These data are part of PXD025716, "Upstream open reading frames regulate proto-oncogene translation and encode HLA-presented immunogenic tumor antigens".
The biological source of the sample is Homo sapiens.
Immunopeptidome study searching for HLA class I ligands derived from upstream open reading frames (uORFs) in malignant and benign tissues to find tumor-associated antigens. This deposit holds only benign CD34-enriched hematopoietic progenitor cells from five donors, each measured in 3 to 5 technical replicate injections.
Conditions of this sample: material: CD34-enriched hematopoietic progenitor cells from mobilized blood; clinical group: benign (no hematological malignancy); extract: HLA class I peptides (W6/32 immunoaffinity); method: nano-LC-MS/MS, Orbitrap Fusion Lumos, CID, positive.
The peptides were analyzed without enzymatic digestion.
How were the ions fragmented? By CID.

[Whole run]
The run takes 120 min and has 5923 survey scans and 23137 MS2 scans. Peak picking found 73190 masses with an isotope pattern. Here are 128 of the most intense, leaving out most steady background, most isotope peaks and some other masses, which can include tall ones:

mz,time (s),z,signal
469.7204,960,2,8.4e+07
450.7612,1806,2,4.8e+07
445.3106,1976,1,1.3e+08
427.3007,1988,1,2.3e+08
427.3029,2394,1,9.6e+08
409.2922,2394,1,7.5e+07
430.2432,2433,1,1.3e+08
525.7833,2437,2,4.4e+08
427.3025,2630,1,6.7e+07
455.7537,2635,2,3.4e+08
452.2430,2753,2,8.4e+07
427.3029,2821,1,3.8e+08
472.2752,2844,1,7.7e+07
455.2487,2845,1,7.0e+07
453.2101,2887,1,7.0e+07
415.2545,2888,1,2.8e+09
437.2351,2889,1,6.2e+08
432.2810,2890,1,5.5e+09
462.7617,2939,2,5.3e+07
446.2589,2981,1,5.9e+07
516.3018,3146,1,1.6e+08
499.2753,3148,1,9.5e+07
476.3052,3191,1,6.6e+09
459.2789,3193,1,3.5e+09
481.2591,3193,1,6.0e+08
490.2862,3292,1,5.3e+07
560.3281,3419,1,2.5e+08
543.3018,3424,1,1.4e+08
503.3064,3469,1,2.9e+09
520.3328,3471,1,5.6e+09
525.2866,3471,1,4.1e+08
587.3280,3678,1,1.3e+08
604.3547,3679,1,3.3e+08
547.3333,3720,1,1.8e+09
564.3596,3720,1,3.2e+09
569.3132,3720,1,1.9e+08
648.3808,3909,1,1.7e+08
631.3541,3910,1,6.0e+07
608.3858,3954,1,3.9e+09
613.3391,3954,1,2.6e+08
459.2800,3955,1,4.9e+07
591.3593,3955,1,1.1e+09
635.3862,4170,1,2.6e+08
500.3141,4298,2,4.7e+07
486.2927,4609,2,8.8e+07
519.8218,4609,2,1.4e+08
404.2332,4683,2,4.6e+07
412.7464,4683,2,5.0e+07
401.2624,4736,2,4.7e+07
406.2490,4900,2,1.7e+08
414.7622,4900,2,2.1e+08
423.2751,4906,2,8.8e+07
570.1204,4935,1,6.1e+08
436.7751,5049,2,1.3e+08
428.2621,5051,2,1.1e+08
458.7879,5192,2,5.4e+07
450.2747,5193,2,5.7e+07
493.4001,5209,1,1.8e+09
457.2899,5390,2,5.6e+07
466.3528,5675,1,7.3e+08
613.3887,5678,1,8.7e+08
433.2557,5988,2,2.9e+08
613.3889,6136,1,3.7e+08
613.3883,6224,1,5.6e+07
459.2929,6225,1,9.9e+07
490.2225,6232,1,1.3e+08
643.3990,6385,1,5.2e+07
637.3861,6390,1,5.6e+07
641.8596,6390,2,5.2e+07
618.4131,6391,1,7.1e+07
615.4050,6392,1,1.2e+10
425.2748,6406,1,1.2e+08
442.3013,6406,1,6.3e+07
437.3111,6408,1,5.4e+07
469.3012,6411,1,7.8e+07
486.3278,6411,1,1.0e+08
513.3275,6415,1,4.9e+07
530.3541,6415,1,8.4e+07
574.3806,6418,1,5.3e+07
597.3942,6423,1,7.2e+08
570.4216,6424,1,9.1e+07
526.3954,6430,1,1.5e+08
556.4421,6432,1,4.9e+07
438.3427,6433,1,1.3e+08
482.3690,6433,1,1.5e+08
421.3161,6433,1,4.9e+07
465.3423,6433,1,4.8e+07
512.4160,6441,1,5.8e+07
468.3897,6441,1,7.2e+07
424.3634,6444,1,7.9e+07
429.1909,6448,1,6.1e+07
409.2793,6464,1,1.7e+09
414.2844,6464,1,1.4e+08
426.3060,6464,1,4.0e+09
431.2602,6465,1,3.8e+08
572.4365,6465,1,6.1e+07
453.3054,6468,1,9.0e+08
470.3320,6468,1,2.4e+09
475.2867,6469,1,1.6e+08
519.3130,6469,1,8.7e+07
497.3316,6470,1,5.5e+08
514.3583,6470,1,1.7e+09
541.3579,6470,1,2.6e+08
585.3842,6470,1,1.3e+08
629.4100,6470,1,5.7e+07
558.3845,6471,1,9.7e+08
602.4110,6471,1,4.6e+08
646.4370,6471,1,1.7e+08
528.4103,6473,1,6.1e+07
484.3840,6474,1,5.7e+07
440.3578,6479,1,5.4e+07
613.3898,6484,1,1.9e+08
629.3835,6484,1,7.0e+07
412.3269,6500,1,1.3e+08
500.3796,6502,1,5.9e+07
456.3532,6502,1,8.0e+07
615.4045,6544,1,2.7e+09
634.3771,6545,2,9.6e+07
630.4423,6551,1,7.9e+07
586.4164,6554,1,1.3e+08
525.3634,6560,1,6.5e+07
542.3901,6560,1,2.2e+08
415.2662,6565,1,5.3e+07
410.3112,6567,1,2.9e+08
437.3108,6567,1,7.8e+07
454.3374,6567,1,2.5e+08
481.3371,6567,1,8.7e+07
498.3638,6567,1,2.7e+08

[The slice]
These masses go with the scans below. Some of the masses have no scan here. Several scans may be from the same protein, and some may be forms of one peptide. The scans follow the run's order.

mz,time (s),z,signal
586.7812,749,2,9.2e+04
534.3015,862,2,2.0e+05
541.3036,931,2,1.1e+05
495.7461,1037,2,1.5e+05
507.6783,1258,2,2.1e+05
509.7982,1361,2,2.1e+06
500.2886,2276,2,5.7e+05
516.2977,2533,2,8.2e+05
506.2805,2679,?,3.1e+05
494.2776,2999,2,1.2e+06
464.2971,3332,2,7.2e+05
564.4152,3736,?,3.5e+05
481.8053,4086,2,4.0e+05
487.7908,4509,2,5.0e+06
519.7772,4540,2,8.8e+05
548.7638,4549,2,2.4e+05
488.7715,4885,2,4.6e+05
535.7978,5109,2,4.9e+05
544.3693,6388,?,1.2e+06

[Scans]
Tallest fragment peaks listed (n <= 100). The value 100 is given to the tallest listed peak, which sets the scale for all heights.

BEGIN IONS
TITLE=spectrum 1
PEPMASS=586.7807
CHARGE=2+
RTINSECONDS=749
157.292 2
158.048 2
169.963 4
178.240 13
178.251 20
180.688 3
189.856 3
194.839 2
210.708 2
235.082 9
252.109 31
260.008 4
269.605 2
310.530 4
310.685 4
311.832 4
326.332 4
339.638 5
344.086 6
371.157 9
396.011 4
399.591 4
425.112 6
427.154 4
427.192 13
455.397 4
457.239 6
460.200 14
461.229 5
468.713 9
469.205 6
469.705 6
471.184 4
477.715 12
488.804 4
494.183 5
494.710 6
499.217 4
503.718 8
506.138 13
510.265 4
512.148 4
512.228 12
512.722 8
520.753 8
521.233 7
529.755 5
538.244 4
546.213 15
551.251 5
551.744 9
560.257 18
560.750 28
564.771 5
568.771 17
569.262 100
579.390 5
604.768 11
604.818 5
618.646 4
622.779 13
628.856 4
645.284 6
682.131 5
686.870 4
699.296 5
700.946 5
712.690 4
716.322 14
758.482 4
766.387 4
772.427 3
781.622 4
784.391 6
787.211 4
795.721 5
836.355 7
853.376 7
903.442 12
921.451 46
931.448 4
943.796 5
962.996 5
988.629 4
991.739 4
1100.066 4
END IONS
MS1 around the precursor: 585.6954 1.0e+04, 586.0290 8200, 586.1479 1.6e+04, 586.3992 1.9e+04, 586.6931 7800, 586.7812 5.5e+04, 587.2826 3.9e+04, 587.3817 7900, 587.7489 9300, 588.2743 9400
Fragment matches: {"457.239": "y4", "784.391": "y7", "921.451": "y8", "461.229": "y8 2+", "529.755": "y9 2+", "252.109": "b2", "645.284": "b5", "716.322": "b6", "853.376": "b7", "427.192": "b7 2+", "477.715": "b8 2+", "521.233": "b9 2+", "510.265": "y5-H2O", "766.387": "y7-H2O", "903.442": "y8-H2O", "520.753": "y9-H2O 2+", "235.082": "b2-NH3", "371.157": "b3-H2O", "499.217": "b4-H2O", "699.296": "b6-NH3", "836.355": "b7-NH3", "468.713": "b8-H2O 2+", "469.205": "b8-NH3 2+", "512.228": "b9-H2O 2+", "512.722": "b9-NH3 2+", "469.705": "b8-NH3 2+ isotope"}
Peptide: NHHQQAHTSL
Confidence in the match: firm
Source protein: Ubiquitin-like modifier-activating enzyme 7 (UBA7, P41226)

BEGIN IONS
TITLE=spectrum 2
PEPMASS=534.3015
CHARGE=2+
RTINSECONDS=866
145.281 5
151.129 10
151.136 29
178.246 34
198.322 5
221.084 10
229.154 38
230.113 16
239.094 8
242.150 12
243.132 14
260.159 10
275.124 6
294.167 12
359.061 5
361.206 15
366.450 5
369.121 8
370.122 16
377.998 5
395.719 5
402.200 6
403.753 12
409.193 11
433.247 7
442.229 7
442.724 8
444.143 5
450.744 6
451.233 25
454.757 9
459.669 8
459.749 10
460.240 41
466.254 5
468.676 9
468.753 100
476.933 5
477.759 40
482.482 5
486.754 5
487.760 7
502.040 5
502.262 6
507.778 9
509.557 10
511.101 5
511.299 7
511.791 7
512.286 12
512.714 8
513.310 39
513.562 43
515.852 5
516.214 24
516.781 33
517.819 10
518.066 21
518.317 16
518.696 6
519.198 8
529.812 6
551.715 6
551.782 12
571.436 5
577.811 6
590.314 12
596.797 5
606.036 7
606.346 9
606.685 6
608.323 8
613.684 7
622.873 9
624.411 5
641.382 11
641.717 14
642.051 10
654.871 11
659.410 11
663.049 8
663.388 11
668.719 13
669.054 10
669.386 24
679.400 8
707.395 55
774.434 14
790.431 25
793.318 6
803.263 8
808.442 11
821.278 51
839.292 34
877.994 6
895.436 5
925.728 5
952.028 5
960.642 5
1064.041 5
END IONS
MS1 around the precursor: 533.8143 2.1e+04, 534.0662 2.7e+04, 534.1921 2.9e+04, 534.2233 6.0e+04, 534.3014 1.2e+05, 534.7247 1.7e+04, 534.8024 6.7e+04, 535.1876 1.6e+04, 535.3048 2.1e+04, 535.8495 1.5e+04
Fragment matches: {"260.159": "y2", "361.206": "y3", "659.410": "y6", "774.434": "y7", "294.167": "b2", "409.193": "b3", "608.323": "b5", "707.395": "b6", "808.442": "b7", "468.753": "b8 2+", "242.150": "y2-H2O", "243.132": "y2-NH3", "513.310": "y5-H2O", "590.314": "b5-H2O", "790.431": "b7-H2O", "395.719": "b7-H2O 2+", "459.749": "b8-H2O 2+", "460.240": "b8-NH3 2+", "679.400": "a6"}
Peptide: HRDKAVTQL
Confidence in the match: firm
Source protein: O-phosphoseryl-tRNA(Sec) selenium transferase (SEPSECS, Q9HD40)

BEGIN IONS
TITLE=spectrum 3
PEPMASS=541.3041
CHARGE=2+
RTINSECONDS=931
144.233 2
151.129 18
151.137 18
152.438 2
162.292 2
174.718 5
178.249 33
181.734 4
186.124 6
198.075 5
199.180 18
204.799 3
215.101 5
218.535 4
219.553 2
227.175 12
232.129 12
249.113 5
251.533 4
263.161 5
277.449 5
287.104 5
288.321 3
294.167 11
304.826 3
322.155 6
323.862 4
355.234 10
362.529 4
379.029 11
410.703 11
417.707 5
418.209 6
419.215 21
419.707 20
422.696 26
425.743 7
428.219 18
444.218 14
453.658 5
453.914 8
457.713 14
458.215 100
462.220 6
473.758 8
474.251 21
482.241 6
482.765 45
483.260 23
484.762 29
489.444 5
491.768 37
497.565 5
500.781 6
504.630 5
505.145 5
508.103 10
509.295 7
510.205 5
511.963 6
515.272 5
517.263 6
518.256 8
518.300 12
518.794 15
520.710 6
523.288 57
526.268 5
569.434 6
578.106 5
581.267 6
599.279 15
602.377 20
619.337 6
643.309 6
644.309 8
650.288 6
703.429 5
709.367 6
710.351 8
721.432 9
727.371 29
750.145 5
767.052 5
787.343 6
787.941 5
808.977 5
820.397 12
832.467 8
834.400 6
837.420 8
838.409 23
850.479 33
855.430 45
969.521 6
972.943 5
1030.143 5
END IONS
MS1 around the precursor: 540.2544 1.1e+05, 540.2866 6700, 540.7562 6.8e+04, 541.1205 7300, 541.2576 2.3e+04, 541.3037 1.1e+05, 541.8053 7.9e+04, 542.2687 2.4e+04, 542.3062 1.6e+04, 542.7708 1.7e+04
Fragment matches: {"232.129": "y2", "462.220": "y4", "599.279": "y5", "727.371": "y6", "855.430": "y7", "428.219": "y7 2+", "484.762": "y8 2+", "227.175": "b2", "355.234": "b3", "721.432": "b6", "850.479": "b7", "425.743": "b7 2+", "482.765": "b8 2+", "215.101": "y2-NH3", "581.267": "y5-H2O", "709.367": "y6-H2O", "710.351": "y6-NH3", "837.420": "y7-H2O", "838.409": "y7-NH3", "419.215": "y7-H2O 2+", "419.707": "y7-NH3 2+", "602.377": "b5-H2O", "703.429": "b6-H2O", "832.467": "b7-H2O", "473.758": "b8-H2O 2+", "474.251": "b8-NH3 2+", "199.180": "a2"}
Peptide: ILQKHTENV
Confidence in the match: firm
Source protein: Transcriptional repressor CTCF (CTCF, P49711)

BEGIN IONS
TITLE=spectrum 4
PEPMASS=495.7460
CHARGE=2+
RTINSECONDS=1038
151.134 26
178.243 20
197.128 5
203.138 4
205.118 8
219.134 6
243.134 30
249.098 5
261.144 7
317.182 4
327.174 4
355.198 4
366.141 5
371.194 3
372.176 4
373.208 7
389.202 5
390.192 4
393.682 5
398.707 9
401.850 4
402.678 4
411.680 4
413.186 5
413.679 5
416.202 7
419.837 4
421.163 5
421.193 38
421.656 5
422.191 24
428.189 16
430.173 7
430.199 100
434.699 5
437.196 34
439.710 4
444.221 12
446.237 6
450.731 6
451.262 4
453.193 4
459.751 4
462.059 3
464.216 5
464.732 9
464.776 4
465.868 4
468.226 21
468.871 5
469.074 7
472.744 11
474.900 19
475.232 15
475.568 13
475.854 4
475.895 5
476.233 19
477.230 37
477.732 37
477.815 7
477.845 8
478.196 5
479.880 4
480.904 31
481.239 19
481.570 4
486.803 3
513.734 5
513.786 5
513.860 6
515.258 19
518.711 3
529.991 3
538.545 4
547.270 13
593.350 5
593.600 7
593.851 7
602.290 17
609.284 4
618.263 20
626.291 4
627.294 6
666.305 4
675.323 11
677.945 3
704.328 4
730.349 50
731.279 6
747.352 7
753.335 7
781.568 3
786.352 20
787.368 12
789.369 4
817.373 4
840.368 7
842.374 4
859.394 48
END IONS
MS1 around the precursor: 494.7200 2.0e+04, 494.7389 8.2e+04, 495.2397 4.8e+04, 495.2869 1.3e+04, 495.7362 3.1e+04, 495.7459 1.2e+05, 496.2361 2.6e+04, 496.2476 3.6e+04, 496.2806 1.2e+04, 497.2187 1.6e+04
Fragment matches: {"261.144": "y2", "389.202": "y3", "476.233": "y4", "547.270": "y5", "747.352": "y7", "444.221": "b4", "515.258": "b5", "602.290": "b6", "730.349": "b7", "859.394": "b8", "430.199": "b8 2+", "243.134": "y2-H2O", "371.194": "y3-H2O", "372.176": "y3-NH3", "421.193": "b8-H2O 2+"}
Peptide: SRAEASQEL
Confidence in the match: firm
Source protein: Ubiquitin-like modifier-activating enzyme 7 (UBA7, P41226)

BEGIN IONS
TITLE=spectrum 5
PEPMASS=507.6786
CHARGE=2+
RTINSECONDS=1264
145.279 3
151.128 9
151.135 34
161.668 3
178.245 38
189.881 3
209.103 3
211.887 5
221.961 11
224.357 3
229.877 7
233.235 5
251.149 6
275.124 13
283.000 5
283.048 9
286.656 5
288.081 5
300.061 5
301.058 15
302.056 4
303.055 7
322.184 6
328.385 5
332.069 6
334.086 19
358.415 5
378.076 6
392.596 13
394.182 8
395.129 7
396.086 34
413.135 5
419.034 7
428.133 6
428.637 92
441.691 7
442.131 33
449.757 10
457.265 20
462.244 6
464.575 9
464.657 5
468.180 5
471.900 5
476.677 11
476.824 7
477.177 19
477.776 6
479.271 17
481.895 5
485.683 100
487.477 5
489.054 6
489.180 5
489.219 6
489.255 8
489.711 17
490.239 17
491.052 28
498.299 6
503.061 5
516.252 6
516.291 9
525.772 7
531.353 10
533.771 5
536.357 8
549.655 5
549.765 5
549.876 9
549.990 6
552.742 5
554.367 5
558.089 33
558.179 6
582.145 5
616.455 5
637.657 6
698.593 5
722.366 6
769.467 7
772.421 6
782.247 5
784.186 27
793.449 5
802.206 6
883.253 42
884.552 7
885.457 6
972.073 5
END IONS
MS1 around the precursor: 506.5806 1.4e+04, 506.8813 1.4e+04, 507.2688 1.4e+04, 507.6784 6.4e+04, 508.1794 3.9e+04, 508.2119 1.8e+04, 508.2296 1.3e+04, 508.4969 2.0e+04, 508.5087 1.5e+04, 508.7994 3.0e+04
Fragment matches: no ion series assigned
Peptide: unassigned

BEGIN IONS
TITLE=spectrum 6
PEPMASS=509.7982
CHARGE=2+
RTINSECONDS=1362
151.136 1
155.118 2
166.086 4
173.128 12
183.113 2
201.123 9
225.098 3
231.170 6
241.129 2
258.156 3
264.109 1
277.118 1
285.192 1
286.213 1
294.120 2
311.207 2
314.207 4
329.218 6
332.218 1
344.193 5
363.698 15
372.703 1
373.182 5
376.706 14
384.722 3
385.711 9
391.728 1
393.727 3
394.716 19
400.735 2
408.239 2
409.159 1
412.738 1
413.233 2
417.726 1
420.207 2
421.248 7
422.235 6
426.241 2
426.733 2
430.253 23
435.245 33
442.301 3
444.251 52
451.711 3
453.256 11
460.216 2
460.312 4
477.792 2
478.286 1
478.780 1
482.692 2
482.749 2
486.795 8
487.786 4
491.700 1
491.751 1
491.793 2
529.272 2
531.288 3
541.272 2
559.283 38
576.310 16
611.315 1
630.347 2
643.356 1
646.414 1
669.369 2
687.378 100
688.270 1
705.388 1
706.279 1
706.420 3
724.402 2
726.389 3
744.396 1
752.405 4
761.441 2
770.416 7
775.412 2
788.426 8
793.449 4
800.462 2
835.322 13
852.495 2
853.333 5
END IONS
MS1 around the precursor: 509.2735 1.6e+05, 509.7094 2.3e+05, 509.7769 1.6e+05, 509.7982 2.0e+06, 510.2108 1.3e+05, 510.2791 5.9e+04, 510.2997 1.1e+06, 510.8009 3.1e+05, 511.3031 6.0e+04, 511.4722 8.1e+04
Fragment matches: {"231.170": "y2", "332.218": "y3", "460.312": "y4", "646.414": "y6", "761.441": "y7", "258.156": "b2", "373.182": "b3", "460.216": "b4", "559.283": "b5", "687.378": "b6", "344.193": "b6 2+", "788.426": "b7", "394.716": "b7 2+", "444.251": "b8 2+", "314.207": "y3-H2O", "442.301": "y4-H2O", "241.129": "b2-NH3", "541.272": "b5-H2O", "669.369": "b6-H2O", "770.416": "b7-H2O", "385.711": "b7-H2O 2+", "435.245": "b8-H2O 2+", "531.288": "a5", "173.128": "internal TV-CO", "183.113": "internal TV-H2O", "201.123": "internal TV", "311.207": "internal VKT-H2O", "329.218": "internal VKT"}
Peptide: TRDSVKTVL
Confidence in the match: firm
Source protein: Nucleoporin NUP188 (NUP188, Q5SRE5)
Likely co-fragmented peptide: SHSSVILKM(+15.99) (2+, m/z 509.27): b2 225.098, b6 611.315, y6 706.420, b7 724.402, y7 793.449, b8 852.495

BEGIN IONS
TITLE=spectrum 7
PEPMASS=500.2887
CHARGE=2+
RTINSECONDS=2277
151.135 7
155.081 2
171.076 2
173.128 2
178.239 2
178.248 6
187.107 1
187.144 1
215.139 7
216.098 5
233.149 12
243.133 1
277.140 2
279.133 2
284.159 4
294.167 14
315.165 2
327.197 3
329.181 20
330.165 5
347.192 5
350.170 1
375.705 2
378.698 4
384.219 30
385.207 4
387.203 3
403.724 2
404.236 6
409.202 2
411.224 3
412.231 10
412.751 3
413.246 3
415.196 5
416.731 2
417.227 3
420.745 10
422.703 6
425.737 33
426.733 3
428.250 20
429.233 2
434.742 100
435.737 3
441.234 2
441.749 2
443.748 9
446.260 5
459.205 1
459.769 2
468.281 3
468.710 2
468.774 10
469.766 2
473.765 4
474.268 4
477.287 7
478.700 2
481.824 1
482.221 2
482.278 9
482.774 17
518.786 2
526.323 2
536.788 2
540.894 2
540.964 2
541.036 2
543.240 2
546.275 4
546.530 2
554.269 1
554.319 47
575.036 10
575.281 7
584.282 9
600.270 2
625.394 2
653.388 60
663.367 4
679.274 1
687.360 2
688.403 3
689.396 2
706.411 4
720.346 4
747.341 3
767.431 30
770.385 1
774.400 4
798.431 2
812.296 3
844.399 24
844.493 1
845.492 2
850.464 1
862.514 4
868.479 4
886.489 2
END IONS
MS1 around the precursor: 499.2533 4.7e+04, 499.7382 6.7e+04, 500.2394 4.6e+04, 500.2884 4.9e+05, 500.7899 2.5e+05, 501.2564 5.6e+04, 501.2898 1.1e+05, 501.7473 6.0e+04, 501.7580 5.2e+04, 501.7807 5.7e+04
Fragment matches: {"233.149": "y2", "347.192": "y3", "446.260": "y4", "706.411": "y6", "862.514": "y7", "294.167": "b2", "441.234": "b3", "554.319": "b4", "653.388": "b5", "327.197": "b5 2+", "767.431": "b6", "384.219": "b6 2+", "868.479": "b7", "434.742": "b7 2+", "215.139": "y2-H2O", "329.181": "y3-H2O", "330.165": "y3-NH3", "428.250": "y4-H2O", "429.233": "y4-NH3", "688.403": "y6-H2O", "845.492": "y7-NH3", "277.140": "b2-NH3", "375.705": "b6-NH3 2+", "850.464": "b7-H2O", "425.737": "b7-H2O 2+", "526.323": "a4", "625.394": "a5", "216.098": "internal NT", "315.165": "internal VNT", "474.268": "internal FIVN"}
Peptide: HRFIVNTL
Confidence in the match: firm
Source protein: Replication protein A 70 kDa DNA-binding subunit (RPA1, P27694)

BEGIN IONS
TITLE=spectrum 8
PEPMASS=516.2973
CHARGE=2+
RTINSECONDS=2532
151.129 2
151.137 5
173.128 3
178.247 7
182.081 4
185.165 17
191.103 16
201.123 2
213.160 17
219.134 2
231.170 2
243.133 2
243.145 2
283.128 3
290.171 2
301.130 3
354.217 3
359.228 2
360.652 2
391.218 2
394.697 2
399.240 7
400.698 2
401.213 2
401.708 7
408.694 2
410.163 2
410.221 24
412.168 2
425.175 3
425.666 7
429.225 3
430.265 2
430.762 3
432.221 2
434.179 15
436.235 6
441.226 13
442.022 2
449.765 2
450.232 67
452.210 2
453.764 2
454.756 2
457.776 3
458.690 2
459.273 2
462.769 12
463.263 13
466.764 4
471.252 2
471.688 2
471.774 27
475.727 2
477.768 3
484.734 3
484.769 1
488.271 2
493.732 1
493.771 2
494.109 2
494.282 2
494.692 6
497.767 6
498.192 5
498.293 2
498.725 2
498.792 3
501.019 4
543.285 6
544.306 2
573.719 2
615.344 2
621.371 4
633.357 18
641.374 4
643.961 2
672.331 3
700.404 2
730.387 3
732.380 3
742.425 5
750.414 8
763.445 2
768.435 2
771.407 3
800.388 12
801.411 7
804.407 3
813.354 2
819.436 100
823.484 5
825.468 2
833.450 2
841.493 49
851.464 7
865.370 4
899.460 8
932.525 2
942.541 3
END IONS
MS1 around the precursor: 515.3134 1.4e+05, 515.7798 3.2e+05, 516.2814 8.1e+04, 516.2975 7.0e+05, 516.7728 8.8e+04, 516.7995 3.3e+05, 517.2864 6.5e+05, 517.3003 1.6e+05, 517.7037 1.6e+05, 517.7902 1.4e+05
Fragment matches: {"191.103": "y2", "290.171": "y3", "391.218": "y4", "633.357": "y6", "819.436": "y7", "410.221": "y7 2+", "932.525": "y8", "466.764": "y8 2+", "213.160": "b2", "399.240": "b3", "641.374": "b5", "742.425": "b6", "841.493": "b7", "942.541": "b8", "471.774": "b8 2+", "615.344": "y6-H2O", "401.213": "y7-H2O 2+", "401.708": "y7-NH3 2+", "823.484": "b7-H2O", "462.769": "b8-H2O 2+", "463.263": "b8-NH3 2+", "185.165": "a2", "173.128": "internal TV-CO", "201.123": "internal TV", "243.145": "internal NK", "301.130": "internal WN", "429.225": "internal WNK", "430.265": "internal KTVT"}
Peptide: VLWNKTVTA
Confidence in the match: firm
Source protein: StAR-related lipid transfer protein 3 (STARD3, Q14849)
Likely co-fragmented peptide: DRATVEQVL (2+, m/z 515.78): y2 231.170, y3 359.228, y4 488.271, b5 543.285, b6 672.331, b7 800.388, b8 899.460

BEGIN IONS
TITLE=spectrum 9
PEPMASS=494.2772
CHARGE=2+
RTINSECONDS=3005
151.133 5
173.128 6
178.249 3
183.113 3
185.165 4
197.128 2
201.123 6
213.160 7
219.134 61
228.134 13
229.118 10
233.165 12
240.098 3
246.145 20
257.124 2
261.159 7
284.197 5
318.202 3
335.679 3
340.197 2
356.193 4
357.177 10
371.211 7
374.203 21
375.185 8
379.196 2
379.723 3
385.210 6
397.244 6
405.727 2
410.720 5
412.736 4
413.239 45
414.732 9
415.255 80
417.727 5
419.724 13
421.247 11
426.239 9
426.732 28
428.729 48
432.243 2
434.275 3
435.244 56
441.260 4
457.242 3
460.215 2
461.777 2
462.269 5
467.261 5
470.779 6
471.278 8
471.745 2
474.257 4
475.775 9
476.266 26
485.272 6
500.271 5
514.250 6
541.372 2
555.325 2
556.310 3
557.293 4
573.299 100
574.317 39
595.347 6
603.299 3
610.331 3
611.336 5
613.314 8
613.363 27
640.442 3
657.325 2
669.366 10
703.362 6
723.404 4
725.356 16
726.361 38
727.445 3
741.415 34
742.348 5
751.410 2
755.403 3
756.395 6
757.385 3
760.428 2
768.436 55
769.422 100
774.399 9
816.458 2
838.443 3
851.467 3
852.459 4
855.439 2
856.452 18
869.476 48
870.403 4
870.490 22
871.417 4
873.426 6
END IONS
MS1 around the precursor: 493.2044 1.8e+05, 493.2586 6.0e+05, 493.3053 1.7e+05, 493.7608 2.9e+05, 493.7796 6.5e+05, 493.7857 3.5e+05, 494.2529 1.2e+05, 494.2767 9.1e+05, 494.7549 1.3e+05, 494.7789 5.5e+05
Fragment matches: {"219.134": "y2", "318.202": "y3", "415.255": "y4", "460.215": "b4", "573.299": "b5", "335.679": "b6 2+", "769.422": "b7", "385.210": "b7 2+", "856.452": "b8", "428.729": "b8 2+", "201.123": "y2-H2O", "397.244": "y4-H2O", "869.476": "y8-NH3", "435.244": "y8-NH3 2+", "751.410": "b7-H2O", "838.443": "b8-H2O", "419.724": "b8-H2O 2+", "485.272": "p-H2O 2+", "197.128": "internal PV"}
Peptide: TRDSLPVSL
Confidence in the match: firm
Source protein: Terminal nucleotidyltransferase 4A (TENT4A, Q5XG87)
Likely co-fragmented peptide: IVAESLQQV (2+, m/z 493.78): b2 213.160, y2 246.145, b3 284.197, y3 374.203, b4 413.239, b5 500.271, y5 574.317, y6 703.362, b7 741.415, y7 774.399

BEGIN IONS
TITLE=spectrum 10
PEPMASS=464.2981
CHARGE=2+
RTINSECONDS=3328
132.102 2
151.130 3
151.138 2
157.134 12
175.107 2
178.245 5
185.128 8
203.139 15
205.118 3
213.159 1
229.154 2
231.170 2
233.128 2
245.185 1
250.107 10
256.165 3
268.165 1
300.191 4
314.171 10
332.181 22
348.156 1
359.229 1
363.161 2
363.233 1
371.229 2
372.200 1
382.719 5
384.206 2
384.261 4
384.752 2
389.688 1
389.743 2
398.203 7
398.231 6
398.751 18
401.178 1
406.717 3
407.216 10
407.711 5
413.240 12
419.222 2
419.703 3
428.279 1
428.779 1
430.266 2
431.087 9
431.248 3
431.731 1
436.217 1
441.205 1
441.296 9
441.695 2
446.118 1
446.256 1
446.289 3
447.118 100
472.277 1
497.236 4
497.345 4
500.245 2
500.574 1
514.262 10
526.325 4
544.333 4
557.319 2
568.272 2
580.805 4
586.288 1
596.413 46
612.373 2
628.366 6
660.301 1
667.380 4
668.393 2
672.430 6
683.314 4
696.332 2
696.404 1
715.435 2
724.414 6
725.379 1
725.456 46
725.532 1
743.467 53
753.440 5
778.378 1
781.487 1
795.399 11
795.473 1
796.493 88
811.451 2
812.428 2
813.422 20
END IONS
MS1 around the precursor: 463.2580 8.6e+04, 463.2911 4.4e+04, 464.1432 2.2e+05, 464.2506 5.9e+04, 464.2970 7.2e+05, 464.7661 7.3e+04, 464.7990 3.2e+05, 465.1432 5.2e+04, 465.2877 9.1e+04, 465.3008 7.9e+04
Fragment matches: {"132.102": "y1", "203.139": "y2", "332.181": "y3", "431.248": "y4", "544.333": "y5", "672.430": "y6", "743.467": "y7", "428.779": "y8 2+", "185.128": "b2", "256.165": "b3", "384.261": "b4", "497.345": "b5", "596.413": "b6", "725.456": "b7", "363.233": "b7 2+", "796.493": "b8", "398.751": "b8 2+", "314.171": "y3-H2O", "413.240": "y4-H2O", "526.325": "y5-H2O", "389.743": "b8-H2O 2+", "157.134": "a2", "213.159": "internal LV"}
Peptide: ALAKLVEAI
Confidence in the match: firm
Source protein: Large ribosomal subunit protein eL8 (RPL7A, P62424)

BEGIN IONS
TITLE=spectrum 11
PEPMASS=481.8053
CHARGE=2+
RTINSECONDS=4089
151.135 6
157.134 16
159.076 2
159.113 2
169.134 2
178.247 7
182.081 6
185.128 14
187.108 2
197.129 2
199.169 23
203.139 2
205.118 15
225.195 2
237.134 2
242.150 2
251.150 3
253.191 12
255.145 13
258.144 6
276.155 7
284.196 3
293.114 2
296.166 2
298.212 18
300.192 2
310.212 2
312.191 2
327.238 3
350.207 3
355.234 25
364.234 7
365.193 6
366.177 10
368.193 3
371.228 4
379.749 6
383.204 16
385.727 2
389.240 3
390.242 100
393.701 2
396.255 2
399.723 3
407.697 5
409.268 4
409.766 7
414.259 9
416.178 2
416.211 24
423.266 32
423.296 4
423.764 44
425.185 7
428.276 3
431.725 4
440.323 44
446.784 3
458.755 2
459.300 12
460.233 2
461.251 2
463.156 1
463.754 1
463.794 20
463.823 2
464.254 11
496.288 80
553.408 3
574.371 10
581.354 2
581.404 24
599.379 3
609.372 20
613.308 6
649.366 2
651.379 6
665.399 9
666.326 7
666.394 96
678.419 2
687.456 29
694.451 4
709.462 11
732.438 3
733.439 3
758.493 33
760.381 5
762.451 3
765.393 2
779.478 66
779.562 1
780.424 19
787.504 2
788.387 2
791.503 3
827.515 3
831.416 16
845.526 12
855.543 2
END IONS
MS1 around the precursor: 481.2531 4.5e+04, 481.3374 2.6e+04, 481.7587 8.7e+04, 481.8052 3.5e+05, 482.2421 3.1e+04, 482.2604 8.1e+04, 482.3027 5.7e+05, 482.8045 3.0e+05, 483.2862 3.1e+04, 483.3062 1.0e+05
Fragment matches: {"205.118": "y2", "276.155": "y3", "389.240": "y4", "599.379": "y6", "251.150": "b2", "364.234": "b3", "574.371": "b5", "687.456": "b6", "758.493": "b7", "379.749": "b7 2+", "845.526": "b8", "423.266": "b8 2+", "187.108": "y2-H2O", "258.144": "y3-H2O", "371.228": "y4-H2O", "694.451": "y7-H2O", "827.515": "b8-H2O", "414.259": "b8-H2O 2+"}
Peptide: IHIPIIASV
Confidence in the match: firm
Source protein: Dolichyl-diphosphooligosaccharide--protein glycosyltransferase subunit STT3B (STT3B, Q8TCJ2)
Likely co-fragmented peptide: ALLGILQHV (2+, m/z 482.30): b2 185.128, y2 255.145, b3 298.212, b4 355.234, y3 383.204, y4 496.288, b6 581.404, y5 609.372, y6 666.394, b7 709.462, y7 779.478

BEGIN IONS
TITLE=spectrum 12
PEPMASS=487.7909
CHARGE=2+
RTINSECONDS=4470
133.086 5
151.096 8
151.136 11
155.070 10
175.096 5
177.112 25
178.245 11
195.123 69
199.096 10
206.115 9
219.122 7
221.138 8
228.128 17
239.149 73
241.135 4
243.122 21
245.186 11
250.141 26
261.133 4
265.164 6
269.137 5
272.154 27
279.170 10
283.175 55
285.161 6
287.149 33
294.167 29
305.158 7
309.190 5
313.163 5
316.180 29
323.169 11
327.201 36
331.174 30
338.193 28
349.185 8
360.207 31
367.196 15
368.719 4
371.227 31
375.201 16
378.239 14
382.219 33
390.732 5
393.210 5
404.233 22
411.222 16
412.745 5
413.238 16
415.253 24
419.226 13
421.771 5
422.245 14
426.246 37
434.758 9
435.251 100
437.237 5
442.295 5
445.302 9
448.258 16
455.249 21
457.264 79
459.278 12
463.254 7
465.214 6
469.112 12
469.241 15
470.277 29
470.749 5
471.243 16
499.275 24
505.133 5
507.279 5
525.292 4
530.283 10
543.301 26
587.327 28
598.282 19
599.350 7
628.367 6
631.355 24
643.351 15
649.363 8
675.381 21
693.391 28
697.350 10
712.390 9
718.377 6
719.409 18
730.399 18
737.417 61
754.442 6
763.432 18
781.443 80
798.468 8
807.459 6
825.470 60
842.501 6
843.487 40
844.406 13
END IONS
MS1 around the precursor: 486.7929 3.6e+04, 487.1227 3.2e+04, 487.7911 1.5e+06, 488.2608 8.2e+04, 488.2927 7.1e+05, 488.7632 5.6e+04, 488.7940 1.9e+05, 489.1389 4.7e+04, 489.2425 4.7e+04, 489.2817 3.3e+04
Fragment matches: {"245.186": "y2", "445.302": "y4", "530.283": "b5", "730.399": "b7", "843.487": "b8", "712.390": "b7-H2O", "825.470": "b8-H2O"}
Peptide: TLVSETVLL
Confidence in the match: fair
Source protein: DNA endonuclease RBBP8 (RBBP8, Q99708), if the peptide is right

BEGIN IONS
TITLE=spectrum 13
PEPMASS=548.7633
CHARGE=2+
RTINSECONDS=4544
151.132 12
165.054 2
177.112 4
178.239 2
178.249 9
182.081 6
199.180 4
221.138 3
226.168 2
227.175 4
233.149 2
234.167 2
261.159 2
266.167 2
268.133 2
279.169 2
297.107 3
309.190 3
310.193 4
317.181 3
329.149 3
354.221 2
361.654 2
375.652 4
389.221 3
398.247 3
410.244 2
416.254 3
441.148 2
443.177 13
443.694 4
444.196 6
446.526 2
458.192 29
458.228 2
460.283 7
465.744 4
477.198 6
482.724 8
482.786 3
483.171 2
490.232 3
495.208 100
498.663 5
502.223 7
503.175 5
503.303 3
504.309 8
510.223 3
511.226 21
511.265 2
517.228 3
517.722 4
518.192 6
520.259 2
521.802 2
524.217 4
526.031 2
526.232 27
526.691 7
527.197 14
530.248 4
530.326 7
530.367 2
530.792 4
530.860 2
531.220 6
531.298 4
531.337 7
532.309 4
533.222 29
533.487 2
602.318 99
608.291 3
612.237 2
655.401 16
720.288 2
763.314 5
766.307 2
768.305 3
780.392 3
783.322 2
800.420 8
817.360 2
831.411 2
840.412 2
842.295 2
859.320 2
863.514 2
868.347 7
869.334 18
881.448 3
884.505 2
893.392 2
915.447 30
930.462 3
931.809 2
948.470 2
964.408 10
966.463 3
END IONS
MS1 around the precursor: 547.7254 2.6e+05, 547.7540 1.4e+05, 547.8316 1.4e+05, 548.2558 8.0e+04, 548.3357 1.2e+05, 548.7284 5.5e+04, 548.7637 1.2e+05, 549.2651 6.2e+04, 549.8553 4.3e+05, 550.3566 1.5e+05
Fragment matches: {"182.081": "y1", "297.107": "y2", "495.208": "y4", "608.291": "y5", "602.318": "b5", "800.420": "b7", "915.447": "b8", "477.198": "y4-H2O"}
Peptide: YPDLLPTDY
Confidence in the match: firm
Source protein: Vam6/Vps39-like protein (VPS39, Q96JC1)

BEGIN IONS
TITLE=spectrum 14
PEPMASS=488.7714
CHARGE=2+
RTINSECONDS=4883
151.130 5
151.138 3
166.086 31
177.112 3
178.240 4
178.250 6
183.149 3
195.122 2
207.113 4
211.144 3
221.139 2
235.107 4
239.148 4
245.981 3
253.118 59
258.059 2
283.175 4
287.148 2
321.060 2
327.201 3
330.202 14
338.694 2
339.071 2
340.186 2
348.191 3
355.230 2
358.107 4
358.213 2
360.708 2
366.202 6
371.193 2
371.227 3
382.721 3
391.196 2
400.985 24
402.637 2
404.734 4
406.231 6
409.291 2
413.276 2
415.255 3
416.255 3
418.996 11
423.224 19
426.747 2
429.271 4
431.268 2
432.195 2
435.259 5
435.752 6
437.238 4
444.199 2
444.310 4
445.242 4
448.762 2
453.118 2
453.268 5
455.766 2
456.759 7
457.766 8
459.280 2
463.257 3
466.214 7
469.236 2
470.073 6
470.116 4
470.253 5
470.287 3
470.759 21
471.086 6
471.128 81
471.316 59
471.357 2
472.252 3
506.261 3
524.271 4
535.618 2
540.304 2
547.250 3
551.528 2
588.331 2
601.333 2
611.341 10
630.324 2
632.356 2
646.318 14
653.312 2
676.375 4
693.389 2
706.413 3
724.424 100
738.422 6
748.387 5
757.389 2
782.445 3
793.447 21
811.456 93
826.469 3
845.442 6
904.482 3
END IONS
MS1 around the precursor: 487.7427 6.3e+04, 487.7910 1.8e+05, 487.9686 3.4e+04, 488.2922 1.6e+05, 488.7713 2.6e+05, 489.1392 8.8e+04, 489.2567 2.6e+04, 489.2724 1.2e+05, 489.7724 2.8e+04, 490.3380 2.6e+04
Fragment matches: {"166.086": "y1", "253.118": "y2", "366.202": "y3", "437.238": "y4", "524.271": "y5", "653.312": "y6", "211.144": "b2", "453.268": "b4", "540.304": "b5", "611.341": "b6", "724.424": "b7", "811.456": "b8", "235.107": "y2-H2O", "348.191": "y3-H2O", "506.261": "y5-H2O", "748.387": "y7-H2O", "845.442": "y8-H2O", "435.259": "b4-H2O", "706.413": "b7-H2O", "793.447": "b8-H2O", "183.149": "a2", "340.186": "internal PLE"}
Peptide: LPLESALSF
Confidence in the match: firm
Source protein: Patatin-like phospholipase domain-containing protein 2 (PNPLA2, Q96AD5)

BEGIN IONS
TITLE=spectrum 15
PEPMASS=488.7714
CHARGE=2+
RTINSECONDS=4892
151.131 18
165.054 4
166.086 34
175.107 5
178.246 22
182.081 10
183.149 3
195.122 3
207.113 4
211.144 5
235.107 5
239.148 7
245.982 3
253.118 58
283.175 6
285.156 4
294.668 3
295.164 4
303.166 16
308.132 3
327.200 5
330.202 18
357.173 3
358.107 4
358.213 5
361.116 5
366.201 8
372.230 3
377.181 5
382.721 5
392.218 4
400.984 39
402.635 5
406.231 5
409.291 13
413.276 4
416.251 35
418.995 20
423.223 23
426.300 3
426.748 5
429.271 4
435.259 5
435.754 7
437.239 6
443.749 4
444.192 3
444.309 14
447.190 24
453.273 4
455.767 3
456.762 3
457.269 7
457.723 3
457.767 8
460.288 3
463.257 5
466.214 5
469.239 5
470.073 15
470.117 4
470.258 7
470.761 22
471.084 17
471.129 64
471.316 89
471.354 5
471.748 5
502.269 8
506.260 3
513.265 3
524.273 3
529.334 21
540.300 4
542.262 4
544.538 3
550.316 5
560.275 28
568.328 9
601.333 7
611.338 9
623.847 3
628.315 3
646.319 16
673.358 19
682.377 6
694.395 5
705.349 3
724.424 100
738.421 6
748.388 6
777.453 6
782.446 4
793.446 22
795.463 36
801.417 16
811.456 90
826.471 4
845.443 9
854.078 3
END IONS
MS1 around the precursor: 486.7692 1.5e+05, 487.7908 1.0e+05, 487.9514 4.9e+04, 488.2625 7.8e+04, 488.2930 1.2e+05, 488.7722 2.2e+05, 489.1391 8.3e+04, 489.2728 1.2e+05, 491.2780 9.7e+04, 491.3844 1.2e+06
Same precursor as scan 14 and at about the same time. Recurring here: scan 14's b6, b7, b8, y1, y2, y3, y4 and y5.
Fragment matches: {"166.086": "y1", "253.118": "y2", "366.201": "y3", "437.239": "y4", "524.273": "y5", "211.144": "b2", "453.273": "b4", "540.300": "b5", "611.338": "b6", "724.424": "b7", "811.456": "b8", "235.107": "y2-H2O", "506.260": "y5-H2O", "748.388": "y7-H2O", "845.443": "y8-H2O", "435.259": "b4-H2O", "793.446": "b8-H2O", "183.149": "a2"}
Peptide: LPLESALSF
Confidence in the match: firm
Source protein: Patatin-like phospholipase domain-containing protein 2 (PNPLA2, Q96AD5)

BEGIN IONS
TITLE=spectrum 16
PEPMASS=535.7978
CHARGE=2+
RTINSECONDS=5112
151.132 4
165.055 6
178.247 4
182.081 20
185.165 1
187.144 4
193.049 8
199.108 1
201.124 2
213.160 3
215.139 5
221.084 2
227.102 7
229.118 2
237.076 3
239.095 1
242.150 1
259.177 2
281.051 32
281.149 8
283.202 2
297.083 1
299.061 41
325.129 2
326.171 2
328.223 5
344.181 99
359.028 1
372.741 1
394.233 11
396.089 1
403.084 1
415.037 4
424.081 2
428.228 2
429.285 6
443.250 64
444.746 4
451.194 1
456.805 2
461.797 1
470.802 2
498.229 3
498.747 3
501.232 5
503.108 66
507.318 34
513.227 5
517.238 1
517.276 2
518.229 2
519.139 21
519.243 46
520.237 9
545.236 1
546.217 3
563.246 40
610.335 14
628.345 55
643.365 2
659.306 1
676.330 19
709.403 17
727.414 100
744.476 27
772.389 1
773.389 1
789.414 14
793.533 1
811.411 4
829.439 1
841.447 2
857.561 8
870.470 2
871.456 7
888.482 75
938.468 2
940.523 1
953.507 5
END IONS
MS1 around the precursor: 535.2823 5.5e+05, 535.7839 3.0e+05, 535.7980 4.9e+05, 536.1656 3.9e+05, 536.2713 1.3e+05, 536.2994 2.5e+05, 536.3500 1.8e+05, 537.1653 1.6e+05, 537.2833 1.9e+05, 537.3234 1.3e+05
Fragment matches: {"344.181": "y3", "443.250": "y4", "643.365": "y6", "829.439": "y7", "242.150": "b2", "428.228": "b3", "628.345": "b5", "727.414": "b6", "953.507": "b8", "229.118": "y2-H2O", "326.171": "y3-H2O", "498.229": "b4-NH3", "610.335": "b5-H2O", "709.403": "b6-H2O"}
Peptide: IQWSIVPEV
Confidence in the match: firm
Source protein: GRAM domain-containing protein 4 (GRAMD4, Q6IC98)
Likely co-fragmented peptide: DINGYILVY (2+, m/z 535.28): y1 182.081, y2 281.149, y3 394.233, y4 507.318, b5 563.246, b6 676.330, b7 789.414, y7 841.447, b8 888.482

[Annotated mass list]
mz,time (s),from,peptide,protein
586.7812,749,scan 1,NHHQQAHTSL,UBA7
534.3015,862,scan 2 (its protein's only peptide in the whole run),HRDKAVTQL,SEPSECS (rests on one peptide)
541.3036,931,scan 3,ILQKHTENV,CTCF
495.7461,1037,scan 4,SRAEASQEL,UBA7
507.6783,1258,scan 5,unknown,-
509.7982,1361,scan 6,TRDSVKTVL,NUP188
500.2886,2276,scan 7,HRFIVNTL,RPA1
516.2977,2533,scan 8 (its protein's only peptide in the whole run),VLWNKTVTA,STARD3 (rests on one peptide)
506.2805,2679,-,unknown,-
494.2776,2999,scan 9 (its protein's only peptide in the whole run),TRDSLPVSL,TENT4A (rests on one peptide)
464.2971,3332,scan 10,ALAKLVEAI,RPL7A
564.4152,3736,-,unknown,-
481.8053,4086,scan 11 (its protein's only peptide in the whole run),IHIPIIASV,STT3B (rests on one peptide)
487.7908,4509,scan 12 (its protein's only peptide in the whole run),TLVSETVLL (uncertain),"RBBP8, if the peptide is right (rests on one peptide)"
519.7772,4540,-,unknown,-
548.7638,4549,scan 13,YPDLLPTDY,VPS39
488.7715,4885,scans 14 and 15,LPLESALSF,PNPLA2
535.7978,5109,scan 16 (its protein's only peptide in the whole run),IQWSIVPEV,GRAMD4 (rests on one peptide)
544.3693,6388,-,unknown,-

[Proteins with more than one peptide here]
- Scans 1 and 4: 2 peptides of Ubiquitin-like modifier-activating enzyme 7 (UBA7, P41226). These scans cover residues 86-94 and 631-640 of its 1012 residues.